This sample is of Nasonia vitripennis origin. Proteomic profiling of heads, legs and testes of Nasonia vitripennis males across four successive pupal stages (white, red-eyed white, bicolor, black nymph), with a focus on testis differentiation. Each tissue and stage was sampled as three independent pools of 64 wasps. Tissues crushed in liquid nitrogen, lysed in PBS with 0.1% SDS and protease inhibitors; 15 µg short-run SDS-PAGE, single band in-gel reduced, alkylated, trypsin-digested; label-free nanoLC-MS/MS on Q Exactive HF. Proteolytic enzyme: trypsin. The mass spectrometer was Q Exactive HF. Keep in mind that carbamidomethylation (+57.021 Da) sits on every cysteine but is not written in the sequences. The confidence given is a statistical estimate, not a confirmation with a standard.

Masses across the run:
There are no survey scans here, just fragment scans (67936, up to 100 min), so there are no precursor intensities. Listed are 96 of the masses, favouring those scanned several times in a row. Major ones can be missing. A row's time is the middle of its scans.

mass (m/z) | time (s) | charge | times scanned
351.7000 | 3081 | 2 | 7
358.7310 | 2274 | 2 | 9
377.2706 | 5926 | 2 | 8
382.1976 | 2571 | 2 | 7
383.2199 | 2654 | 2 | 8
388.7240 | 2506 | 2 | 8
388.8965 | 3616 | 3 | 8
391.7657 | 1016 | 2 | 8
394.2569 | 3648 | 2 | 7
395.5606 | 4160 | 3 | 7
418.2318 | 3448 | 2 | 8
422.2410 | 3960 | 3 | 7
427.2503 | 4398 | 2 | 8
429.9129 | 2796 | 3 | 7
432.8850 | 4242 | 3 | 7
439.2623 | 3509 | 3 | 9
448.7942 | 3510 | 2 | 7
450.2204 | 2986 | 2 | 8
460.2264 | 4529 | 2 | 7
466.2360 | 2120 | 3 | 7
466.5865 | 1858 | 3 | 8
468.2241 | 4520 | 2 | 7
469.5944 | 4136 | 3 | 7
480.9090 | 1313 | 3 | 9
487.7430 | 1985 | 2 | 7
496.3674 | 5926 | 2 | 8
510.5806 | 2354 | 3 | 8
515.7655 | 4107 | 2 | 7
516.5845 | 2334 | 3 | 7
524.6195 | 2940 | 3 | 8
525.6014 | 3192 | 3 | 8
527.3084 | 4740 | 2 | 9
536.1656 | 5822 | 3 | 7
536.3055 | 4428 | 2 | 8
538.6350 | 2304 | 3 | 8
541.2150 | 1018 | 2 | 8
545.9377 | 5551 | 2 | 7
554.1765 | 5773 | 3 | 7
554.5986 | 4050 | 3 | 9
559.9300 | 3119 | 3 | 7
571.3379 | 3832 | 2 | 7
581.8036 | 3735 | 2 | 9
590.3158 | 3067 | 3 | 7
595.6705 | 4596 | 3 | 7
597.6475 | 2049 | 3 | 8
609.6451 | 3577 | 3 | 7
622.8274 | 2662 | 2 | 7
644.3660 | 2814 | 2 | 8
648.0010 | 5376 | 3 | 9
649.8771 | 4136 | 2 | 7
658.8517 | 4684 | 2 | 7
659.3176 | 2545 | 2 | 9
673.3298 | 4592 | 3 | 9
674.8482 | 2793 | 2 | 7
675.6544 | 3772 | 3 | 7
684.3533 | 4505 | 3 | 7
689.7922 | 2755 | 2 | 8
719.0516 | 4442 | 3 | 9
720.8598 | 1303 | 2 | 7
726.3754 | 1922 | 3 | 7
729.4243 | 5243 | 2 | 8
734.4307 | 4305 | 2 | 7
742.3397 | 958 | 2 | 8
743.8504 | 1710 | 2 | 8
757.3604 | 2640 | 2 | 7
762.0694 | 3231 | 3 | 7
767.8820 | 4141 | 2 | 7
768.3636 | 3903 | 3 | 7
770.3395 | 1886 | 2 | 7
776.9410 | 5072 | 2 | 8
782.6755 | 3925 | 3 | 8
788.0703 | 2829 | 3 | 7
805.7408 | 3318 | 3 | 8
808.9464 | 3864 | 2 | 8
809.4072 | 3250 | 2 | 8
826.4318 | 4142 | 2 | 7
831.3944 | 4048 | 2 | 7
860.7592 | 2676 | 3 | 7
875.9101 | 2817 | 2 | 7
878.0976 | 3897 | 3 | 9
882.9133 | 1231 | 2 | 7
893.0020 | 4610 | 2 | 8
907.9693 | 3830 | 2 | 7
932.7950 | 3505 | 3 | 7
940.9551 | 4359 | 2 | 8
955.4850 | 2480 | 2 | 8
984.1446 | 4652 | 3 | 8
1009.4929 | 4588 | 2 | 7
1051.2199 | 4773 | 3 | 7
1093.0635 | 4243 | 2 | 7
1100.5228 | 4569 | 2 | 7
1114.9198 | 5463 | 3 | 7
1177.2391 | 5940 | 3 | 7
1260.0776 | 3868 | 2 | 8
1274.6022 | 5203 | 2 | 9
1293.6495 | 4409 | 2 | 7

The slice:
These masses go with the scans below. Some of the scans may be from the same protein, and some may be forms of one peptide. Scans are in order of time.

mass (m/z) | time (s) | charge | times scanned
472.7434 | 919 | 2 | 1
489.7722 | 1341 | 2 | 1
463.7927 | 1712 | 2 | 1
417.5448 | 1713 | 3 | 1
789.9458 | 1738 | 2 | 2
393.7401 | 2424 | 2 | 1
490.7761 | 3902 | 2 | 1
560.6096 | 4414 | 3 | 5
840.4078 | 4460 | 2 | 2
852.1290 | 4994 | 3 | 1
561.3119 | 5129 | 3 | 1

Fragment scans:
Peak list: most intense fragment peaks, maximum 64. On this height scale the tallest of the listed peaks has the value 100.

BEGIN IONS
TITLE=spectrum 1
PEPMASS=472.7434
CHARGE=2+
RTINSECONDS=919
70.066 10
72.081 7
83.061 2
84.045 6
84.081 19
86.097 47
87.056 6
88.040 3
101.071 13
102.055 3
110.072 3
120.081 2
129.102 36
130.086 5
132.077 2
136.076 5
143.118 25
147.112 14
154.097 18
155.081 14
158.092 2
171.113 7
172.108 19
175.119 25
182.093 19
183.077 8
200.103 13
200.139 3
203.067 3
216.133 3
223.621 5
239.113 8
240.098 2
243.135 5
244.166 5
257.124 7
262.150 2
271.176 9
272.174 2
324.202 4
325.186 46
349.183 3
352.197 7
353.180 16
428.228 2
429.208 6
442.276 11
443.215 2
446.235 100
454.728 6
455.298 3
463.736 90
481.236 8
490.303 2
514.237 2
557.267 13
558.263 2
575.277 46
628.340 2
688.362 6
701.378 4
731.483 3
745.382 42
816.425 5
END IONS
Likeliest peptide: QAGIEPSSR
Probability correct: 0.99
Protein: Leucine-rich PPR motif-containing protein, mitochondrial (A0A7M7LV84)
Labelled peaks:
ion	m/z
P immonium	70.066
E-H2O immonium	84.045
L/I immonium	86.097
a(1)	101.071
E immonium	102.055
internal GI-CO	143.118
y(1)-NH3	158.092
internal GI	171.113
a(2)	172.108
y(1)	175.119
b(2)-H2O	182.093
b(2)-NH3	183.077
b(2)	200.103
y(4)++	223.621
b(3)-H2O	239.113
b(3)-NH3	240.098
internal IE	243.135
b(3)	257.124
y(2)	262.150
y(3)	349.183
b(4)-H2O	352.197
b(4)-NH3	353.180
y(4)-H2O	428.228
y(4)-NH3	429.208
y(4)	446.235
precursor-H2O++	463.736
b(5)-H2O	481.236
y(5)-H2O	557.267
y(5)	575.277
y(6)	688.362
y(7)	745.382
y(8)	816.425

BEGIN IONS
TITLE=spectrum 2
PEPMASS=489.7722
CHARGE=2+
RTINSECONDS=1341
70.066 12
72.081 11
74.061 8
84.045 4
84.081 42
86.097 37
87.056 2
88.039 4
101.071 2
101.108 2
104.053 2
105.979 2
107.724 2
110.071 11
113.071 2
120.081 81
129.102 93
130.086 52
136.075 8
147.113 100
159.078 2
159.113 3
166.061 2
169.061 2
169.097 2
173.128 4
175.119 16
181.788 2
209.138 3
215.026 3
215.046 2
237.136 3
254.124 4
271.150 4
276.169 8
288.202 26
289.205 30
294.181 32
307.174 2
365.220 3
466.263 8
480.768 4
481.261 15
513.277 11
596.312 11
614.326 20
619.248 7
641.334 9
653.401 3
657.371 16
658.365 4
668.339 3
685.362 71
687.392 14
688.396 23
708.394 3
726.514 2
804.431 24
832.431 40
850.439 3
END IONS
Likeliest peptide: NRIETAFK
Probability correct: 0.99
Protein: Leucine-rich PPR motif-containing protein, mitochondrial (A0A7M7LV84)
Labelled peaks:
ion	m/z
T immonium	74.061
E-H2O immonium	84.045
K-NH3 immonium	84.081
L/I immonium	86.097
a(1)	87.056
K immonium	101.108
F immonium	120.081
y(1)-H2O	129.102
y(1)-NH3	130.086
y(1)	147.113
b(2)-NH3	254.124
b(2)	271.150
y(2)-H2O	276.169
y(2)	294.181
y(3)	365.220
y(4)	466.263
precursor-H2O++	480.768
precursor-NH3++	481.261
b(4)	513.277
b(5)-H2O	596.312
b(5)	614.326
a(6)	657.371
b(6)-NH3	668.339
b(6)	685.362
y(6)	708.394
a(7)	804.431
b(7)	832.431

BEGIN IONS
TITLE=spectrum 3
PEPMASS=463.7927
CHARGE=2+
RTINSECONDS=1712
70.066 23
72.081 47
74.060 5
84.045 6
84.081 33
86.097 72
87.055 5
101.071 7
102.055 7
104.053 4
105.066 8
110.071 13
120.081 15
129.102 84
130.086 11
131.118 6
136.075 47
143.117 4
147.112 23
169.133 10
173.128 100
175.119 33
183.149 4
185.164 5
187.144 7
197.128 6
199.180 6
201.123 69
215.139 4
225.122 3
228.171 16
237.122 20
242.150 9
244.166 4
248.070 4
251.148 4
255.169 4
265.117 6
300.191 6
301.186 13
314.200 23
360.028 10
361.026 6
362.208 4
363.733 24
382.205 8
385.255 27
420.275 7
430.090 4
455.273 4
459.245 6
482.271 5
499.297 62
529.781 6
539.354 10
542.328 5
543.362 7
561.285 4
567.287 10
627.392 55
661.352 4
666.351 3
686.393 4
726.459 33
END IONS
Likeliest peptide: SLVKNPLR
Probability correct: 0.99
Protein: Leucine-rich PPR motif-containing protein, mitochondrial (A0A7M7LV84)
Labelled peaks:
ion	m/z
P immonium	70.066
V immonium	72.081
K-NH3 immonium	84.081
L/I immonium	86.097
N immonium	87.055
a(2)	173.128
y(1)	175.119
b(2)	201.123
internal VK	228.171
b(3)	300.191
y(5)++	314.200
y(6)++	363.733
y(3)	385.255
y(7)++	420.275
precursor-NH3++	455.273
y(4)-NH3	482.271
y(4)	499.297
b(5)	542.328
y(5)	627.392
y(6)	726.459

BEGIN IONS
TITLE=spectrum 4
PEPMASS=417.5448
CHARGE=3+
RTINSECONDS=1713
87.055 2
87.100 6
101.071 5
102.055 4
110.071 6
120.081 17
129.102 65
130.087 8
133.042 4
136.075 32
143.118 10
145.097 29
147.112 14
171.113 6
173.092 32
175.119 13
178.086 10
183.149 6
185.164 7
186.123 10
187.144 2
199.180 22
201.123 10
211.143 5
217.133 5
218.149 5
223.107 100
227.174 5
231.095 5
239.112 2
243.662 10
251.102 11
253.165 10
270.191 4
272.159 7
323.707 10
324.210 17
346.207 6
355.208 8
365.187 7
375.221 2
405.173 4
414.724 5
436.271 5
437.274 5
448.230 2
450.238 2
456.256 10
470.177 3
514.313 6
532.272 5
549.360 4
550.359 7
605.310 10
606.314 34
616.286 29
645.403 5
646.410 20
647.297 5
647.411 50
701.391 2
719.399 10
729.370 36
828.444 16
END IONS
Likeliest peptide: SYTAVLCTHAK
Probability correct: 0.99
Protein: Leucine-rich PPR motif-containing protein, mitochondrial (A0A7M7LV84)
Labelled peaks:
ion	m/z
H immonium	110.071
y(1)-H2O	129.102
y(1)-NH3	130.087
C(cam) immonium	133.042
Y immonium	136.075
y(1)	147.112
y(2)-NH3	201.123
y(2)	218.149
a(2)	223.107
b(2)	251.102
internal TAV	272.159
y(3)	355.208
y(6)++	365.187
b(4)-H2O	405.173
y(7)++	414.724
y(8)++	450.238
y(4)	456.256
y(5)	616.286
y(6)	729.370
y(7)	828.444

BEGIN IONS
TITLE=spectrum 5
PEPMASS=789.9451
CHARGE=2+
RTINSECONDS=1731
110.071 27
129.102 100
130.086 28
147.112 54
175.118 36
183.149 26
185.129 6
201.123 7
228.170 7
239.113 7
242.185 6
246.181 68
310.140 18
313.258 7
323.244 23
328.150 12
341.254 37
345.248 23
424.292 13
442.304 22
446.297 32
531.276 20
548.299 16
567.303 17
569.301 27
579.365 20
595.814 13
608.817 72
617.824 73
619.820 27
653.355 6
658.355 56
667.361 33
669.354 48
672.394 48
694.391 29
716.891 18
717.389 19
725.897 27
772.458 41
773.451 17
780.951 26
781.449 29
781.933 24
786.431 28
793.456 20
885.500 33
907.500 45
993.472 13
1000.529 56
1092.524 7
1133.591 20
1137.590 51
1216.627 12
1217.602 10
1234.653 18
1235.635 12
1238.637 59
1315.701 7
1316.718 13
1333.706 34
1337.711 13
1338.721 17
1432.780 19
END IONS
Likeliest peptide: KLVTHDVNPETVVK
Probability correct: 0.99
Protein: Leucine-rich PPR motif-containing protein, mitochondrial (A0A7M7LV84)
Labelled peaks:
ion	m/z
H immonium	110.071
y(1)-H2O	129.102
y(1)-NH3	130.086
y(1)	147.112
internal VT	201.123
y(2)-H2O	228.170
internal TH	239.113
b(2)	242.185
y(2)	246.181
internal PET-H2O	310.140
a(3)	313.258
b(3)-H2O	323.244
internal PET	328.150
b(3)	341.254
y(3)	345.248
b(4)-H2O	424.292
b(4)	442.304
y(4)	446.297
b(10)++	567.303
y(10)++	569.301
b(5)	579.365
b(11)-H2O++	608.817
b(11)++	617.824
y(11)++	619.820
b(12)-H2O++	658.355
b(12)++	667.361
y(12)++	669.354
y(6)	672.394
b(6)	694.391
b(13)++	716.891
y(13)-NH3++	717.389
y(13)++	725.897
precursor-H2O++	780.951
precursor-H2O++ isotope	781.449
y(7)	786.431
b(7)	793.456
y(8)	885.500
b(8)	907.500
y(9)	1000.529
b(10)	1133.591
y(10)	1137.590
b(11)-H2O	1216.627
b(11)-NH3	1217.602
b(11)	1234.653
y(11)	1238.637
b(12)-H2O	1315.701
b(12)	1333.706
y(12)	1337.711
y(12) isotope	1338.721
b(13)	1432.780

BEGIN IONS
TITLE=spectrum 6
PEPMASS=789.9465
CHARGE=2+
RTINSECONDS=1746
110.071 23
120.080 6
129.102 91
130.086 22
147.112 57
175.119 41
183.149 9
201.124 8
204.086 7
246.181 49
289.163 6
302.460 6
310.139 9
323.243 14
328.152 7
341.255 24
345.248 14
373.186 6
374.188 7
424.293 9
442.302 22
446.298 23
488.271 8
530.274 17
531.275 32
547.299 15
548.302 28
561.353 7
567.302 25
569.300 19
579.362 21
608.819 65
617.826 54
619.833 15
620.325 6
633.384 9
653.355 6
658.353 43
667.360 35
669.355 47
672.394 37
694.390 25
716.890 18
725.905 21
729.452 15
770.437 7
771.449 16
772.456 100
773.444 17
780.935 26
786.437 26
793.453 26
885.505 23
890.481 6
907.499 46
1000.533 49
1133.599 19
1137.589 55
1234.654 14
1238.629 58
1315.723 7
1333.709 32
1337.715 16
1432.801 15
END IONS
Same precursor as scan 5 and at about the same time. Shared peaks include that scan's y(8), y(9), y(10), y(10)++, y(11), y(12), y(12)++ and y(13)++.
Likeliest peptide: KLVTHDVNPETVVK
Probability correct: 0.99
Protein: Leucine-rich PPR motif-containing protein, mitochondrial (A0A7M7LV84)
Labelled peaks:
ion	m/z
H immonium	110.071
y(1)-H2O	129.102
y(1)-NH3	130.086
y(1)	147.112
internal VT	201.124
y(2)	246.181
internal PET-H2O	310.139
b(3)-H2O	323.243
internal PET	328.152
b(3)	341.255
y(3)	345.248
b(4)-H2O	424.293
b(4)	442.302
y(4)	446.298
b(5)-H2O	561.353
b(10)++	567.302
y(10)++	569.300
b(5)	579.362
b(11)-H2O++	608.819
b(11)++	617.826
b(12)-H2O++	658.353
b(12)++	667.360
y(12)++	669.355
y(6)	672.394
b(6)	694.390
b(13)++	716.890
y(13)++	725.905
precursor-H2O++	780.935
y(7)	786.437
b(7)	793.453
y(8)	885.505
b(8)-NH3	890.481
b(8)	907.499
y(9)	1000.533
b(10)	1133.599
y(10)	1137.589
b(11)	1234.654
y(11)	1238.629
b(12)	1333.709
y(12)	1337.715

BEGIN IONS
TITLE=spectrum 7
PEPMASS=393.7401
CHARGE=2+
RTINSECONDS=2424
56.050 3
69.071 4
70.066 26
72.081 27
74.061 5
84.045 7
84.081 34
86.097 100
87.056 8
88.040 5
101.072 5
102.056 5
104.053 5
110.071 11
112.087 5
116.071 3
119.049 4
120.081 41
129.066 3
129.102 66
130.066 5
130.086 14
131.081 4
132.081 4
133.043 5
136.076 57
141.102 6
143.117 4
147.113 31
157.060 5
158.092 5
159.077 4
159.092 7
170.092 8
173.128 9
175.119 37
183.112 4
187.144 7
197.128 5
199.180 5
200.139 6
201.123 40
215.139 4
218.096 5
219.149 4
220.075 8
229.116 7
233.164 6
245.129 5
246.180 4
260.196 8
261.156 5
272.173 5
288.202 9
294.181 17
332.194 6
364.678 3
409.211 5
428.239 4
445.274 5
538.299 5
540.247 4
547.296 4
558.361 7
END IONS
Likeliest peptide: DILLANK
Probability correct: 0.95
Protein: Leucine-rich PPR motif-containing protein, mitochondrial (A0A7M7LV84)
Labelled peaks:
ion	m/z
K-NH3 immonium	84.081
L/I immonium	86.097
N immonium	87.056
a(1)	88.040
y(1)-H2O	129.102
y(1)-NH3	130.086
y(1)	147.113
a(2)	201.123
b(2)	229.116
y(2)	261.156
y(3)	332.194
y(4)	445.274
y(5)	558.361

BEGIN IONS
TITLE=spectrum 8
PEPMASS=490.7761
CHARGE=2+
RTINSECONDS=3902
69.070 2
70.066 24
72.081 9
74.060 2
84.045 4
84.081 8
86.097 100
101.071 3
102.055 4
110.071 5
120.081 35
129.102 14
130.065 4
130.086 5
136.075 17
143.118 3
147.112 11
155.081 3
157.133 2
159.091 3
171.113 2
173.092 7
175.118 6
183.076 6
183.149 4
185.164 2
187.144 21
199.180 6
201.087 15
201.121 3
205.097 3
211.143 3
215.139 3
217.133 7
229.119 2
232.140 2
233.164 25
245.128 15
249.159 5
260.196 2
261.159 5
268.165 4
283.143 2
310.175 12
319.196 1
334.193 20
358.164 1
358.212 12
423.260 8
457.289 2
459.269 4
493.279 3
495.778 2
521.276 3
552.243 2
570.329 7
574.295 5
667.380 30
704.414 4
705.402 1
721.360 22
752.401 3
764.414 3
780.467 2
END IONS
Likeliest peptide: EAIPFIYK
Probability correct: 0.99
Protein: Leucine-rich PPR motif-containing protein, mitochondrial (A0A7M7LV84)
Labelled peaks:
ion	m/z
P immonium	70.066
E-H2O immonium	84.045
K-NH3 immonium	84.081
L/I immonium	86.097
a(1)	102.055
F immonium	120.081
y(1)-H2O	129.102
y(1)-NH3	130.086
Y immonium	136.075
y(1)	147.112
a(2)	173.092
b(2)-H2O	183.076
internal IP-CO	183.149
b(2)	201.087
internal IP	211.143
internal PF-CO	217.133
internal FI-CO	233.164
internal PF	245.128
internal FI	261.159
y(2)	310.175
y(5)++	334.193
internal IPF	358.212
y(3)	423.260
internal PFIY	521.276
y(4)	570.329
y(5)	667.380
y(6)	780.467

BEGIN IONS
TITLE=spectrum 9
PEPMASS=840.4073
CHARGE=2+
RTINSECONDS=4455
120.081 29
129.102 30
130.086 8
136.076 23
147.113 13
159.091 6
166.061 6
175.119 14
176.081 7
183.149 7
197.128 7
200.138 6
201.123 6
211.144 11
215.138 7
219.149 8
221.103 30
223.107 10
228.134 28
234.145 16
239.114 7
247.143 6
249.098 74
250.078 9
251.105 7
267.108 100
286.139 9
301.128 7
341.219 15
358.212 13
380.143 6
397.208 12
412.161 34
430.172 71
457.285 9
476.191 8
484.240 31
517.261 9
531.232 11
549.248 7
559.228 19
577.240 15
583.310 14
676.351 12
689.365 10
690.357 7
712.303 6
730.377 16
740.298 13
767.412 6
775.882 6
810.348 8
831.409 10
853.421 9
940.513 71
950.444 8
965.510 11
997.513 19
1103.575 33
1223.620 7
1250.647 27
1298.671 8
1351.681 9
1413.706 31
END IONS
Likeliest peptide: EHYFYPLFVSYSK
Probability correct: 0.99
Protein: Leucine-rich PPR motif-containing protein, mitochondrial (A0A7M7LV84)
Labelled peaks:
ion	m/z
F immonium	120.081
y(1)-H2O	129.102
y(1)-NH3	130.086
Y immonium	136.076
y(1)	147.113
internal PL-CO	183.149
internal PL	211.144
internal FV-CO	219.149
internal SY-CO	223.107
y(2)	234.145
a(2)	239.114
internal FV	247.143
b(2)-H2O	249.098
internal SY	251.105
b(2)	267.108
internal HY	301.128
internal PLF	358.212
y(3)	397.208
b(3)-H2O	412.161
b(3)	430.172
y(4)	484.240
a(4)	549.248
b(4)-H2O	559.228
b(4)	577.240
y(5)	583.310
y(6)	730.377
b(5)	740.298
y(12)++	775.882
precursor-H2O++	831.409
y(8)	940.513
b(7)	950.444
y(9)	1103.575
y(10)	1250.647
y(11)	1413.706

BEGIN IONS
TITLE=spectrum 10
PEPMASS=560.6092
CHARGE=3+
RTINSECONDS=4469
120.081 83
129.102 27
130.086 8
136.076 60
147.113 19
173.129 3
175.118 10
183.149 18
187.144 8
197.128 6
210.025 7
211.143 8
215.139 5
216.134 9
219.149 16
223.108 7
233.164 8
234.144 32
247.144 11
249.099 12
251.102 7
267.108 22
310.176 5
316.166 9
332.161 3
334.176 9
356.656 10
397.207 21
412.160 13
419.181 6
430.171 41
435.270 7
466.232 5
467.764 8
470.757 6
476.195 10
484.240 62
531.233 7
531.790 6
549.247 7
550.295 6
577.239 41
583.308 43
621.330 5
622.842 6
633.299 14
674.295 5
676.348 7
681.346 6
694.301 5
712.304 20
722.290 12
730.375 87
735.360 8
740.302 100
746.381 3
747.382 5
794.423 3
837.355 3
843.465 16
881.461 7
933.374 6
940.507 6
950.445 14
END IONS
Same neutral mass as scan 9, at another charge and at about the same time. Shared peaks include that scan's b(7), y(1), y(2), y(3), y(4), y(5), y(6) and y(8).
Likeliest peptide: EHYFYPLFVSYSK
Probability correct: 0.99
Protein: Leucine-rich PPR motif-containing protein, mitochondrial (A0A7M7LV84)
Labelled peaks:
ion	m/z
F immonium	120.081
y(1)-H2O	129.102
y(1)-NH3	130.086
Y immonium	136.076
y(1)	147.113
internal PL-CO	183.149
internal PL	211.143
y(2)-H2O	216.134
internal FV-CO	219.149
internal SY-CO	223.108
y(2)	234.144
internal FV	247.144
b(2)-H2O	249.099
internal SY	251.102
b(2)	267.108
internal FVS-H2O	316.166
internal FVS	334.176
y(3)	397.207
b(3)-H2O	412.160
b(6)++	419.181
b(3)	430.171
y(4)-H2O	466.232
y(8)++	470.757
y(4)	484.240
a(4)	549.247
b(4)	577.239
y(5)	583.308
b(10)-H2O++	633.299
a(5)	712.304
b(5)-H2O	722.290
y(6)	730.375
b(5)	740.302
b(6)	837.355
y(7)	843.465
y(8)	940.507
b(7)	950.445

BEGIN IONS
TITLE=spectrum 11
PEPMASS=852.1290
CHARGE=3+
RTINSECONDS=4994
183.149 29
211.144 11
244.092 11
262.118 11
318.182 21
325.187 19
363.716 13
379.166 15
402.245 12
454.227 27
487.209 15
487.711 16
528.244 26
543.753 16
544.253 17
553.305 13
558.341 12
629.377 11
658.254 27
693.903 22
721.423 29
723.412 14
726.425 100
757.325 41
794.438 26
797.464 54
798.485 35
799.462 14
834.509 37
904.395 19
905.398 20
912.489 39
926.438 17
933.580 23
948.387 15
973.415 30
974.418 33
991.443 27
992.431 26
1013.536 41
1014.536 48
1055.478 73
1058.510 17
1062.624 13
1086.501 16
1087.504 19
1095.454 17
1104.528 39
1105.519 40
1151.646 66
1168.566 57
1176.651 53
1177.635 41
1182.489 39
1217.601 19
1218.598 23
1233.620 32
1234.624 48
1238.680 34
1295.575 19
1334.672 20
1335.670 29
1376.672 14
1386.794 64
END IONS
Likeliest peptide: ILEHM[Oxidation]SAQEIPINEVIFNSLIK
Probability correct: 0.90
Protein: Leucine-rich PPR motif-containing protein, mitochondrial (A0A7M7LV84)
Labelled peaks:
ion	m/z
internal PIN	325.187
internal PINE	454.227
b(9)++	528.244
y(12)++	693.903
y(6)	721.423
y(7)	834.509
b(8)	926.438
y(8)	933.580
b(9)	1055.478
y(9)	1062.624
b(10)	1168.566
y(10)	1176.651
y(12)	1386.794
Another precursor seems to contribute: GFGFLSFEDEDAVDR, charge 2, m/z 852.38; its peaks: b(3) 262.118, y(8) 948.387, y(9) 1095.454, y(10) 1182.489, y(11) 1295.575

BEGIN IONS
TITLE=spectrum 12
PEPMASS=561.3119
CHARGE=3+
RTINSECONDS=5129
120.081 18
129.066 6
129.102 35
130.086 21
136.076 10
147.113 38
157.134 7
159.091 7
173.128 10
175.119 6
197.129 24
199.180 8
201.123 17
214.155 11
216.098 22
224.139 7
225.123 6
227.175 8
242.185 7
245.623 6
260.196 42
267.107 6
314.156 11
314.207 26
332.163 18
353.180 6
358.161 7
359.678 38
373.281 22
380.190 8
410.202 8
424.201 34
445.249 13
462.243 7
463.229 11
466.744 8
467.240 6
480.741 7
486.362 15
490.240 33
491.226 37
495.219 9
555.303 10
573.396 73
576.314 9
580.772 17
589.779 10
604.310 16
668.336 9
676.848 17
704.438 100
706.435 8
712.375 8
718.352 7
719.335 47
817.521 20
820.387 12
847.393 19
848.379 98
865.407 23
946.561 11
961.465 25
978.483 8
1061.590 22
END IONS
Likeliest peptide: QLEHIDEIMSLLLK
Probability correct: 0.99
Protein: Leucine-rich PPR motif-containing protein, mitochondrial (A0A7M7LV84)
Labelled peaks:
ion	m/z
y(1)-H2O	129.102
y(1)-NH3	130.086
y(1)	147.113
internal SL-CO	173.128
internal LL-CO	199.180
internal SL	201.123
a(2)	214.155
b(2)-H2O	224.139
b(2)-NH3	225.123
internal LL	227.175
y(2)-H2O	242.185
b(4)-H2O++	245.623
y(2)	260.196
internal EH	267.107
internal SLL	314.207
internal IMS	332.163
b(3)-H2O	353.180
internal IDE	358.161
b(6)-H2O++	359.678
y(3)	373.281
internal LEH	380.190
b(7)-H2O++	424.201
internal IMSL	445.249
b(8)-H2O++	480.741
y(4)	486.362
b(4)-H2O	490.240
b(4)-NH3	491.226
internal EHID	495.219
precursor-H2O+++	555.303
y(5)	573.396
b(10)-H2O++	589.779
b(5)-NH3	604.310
y(6)	704.438
y(12)-NH3++	712.375
b(6)-H2O	718.352
b(6)-NH3	719.335
y(7)	817.521
b(7)-H2O	847.393
b(7)-NH3	848.379
b(7)	865.407
y(8)	946.561
b(8)-NH3	961.465
b(8)	978.483
y(9)	1061.590

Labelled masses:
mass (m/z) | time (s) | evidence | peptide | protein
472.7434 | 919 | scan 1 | QAGIEPSSR | Leucine-rich PPR motif-containing protein, mitochondrial (A0A7M7LV84)
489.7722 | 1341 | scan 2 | NRIETAFK | Leucine-rich PPR motif-containing protein, mitochondrial (A0A7M7LV84)
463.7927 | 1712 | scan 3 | SLVKNPLR | Leucine-rich PPR motif-containing protein, mitochondrial (A0A7M7LV84)
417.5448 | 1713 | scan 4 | SYTAVLCTHAK | Leucine-rich PPR motif-containing protein, mitochondrial (A0A7M7LV84)
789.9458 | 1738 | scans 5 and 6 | KLVTHDVNPETVVK | Leucine-rich PPR motif-containing protein, mitochondrial (A0A7M7LV84)
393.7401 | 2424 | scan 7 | DILLANK | Leucine-rich PPR motif-containing protein, mitochondrial (A0A7M7LV84)
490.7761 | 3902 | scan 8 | EAIPFIYK | Leucine-rich PPR motif-containing protein, mitochondrial (A0A7M7LV84)
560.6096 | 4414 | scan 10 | EHYFYPLFVSYSK | Leucine-rich PPR motif-containing protein, mitochondrial (A0A7M7LV84)
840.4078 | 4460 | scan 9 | EHYFYPLFVSYSK | Leucine-rich PPR motif-containing protein, mitochondrial (A0A7M7LV84)
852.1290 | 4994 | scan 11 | ILEHM[Oxidation]SAQEIPINEVIFNSLIK | Leucine-rich PPR motif-containing protein, mitochondrial (A0A7M7LV84)
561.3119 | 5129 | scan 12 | QLEHIDEIMSLLLK | Leucine-rich PPR motif-containing protein, mitochondrial (A0A7M7LV84)

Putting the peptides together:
- Scans 1, 2, 3, 4, 5, 6, 7, 8, 9, 10, 11 and 12: 10 peptides of Leucine-rich PPR motif-containing protein, mitochondrial (A0A7M7LV84). These scans cover residues 204-225, 245-264, 282-288, 302-315, 322-329, 334-341, 345-352, 368-381 and 428-440 of its 1339 residues.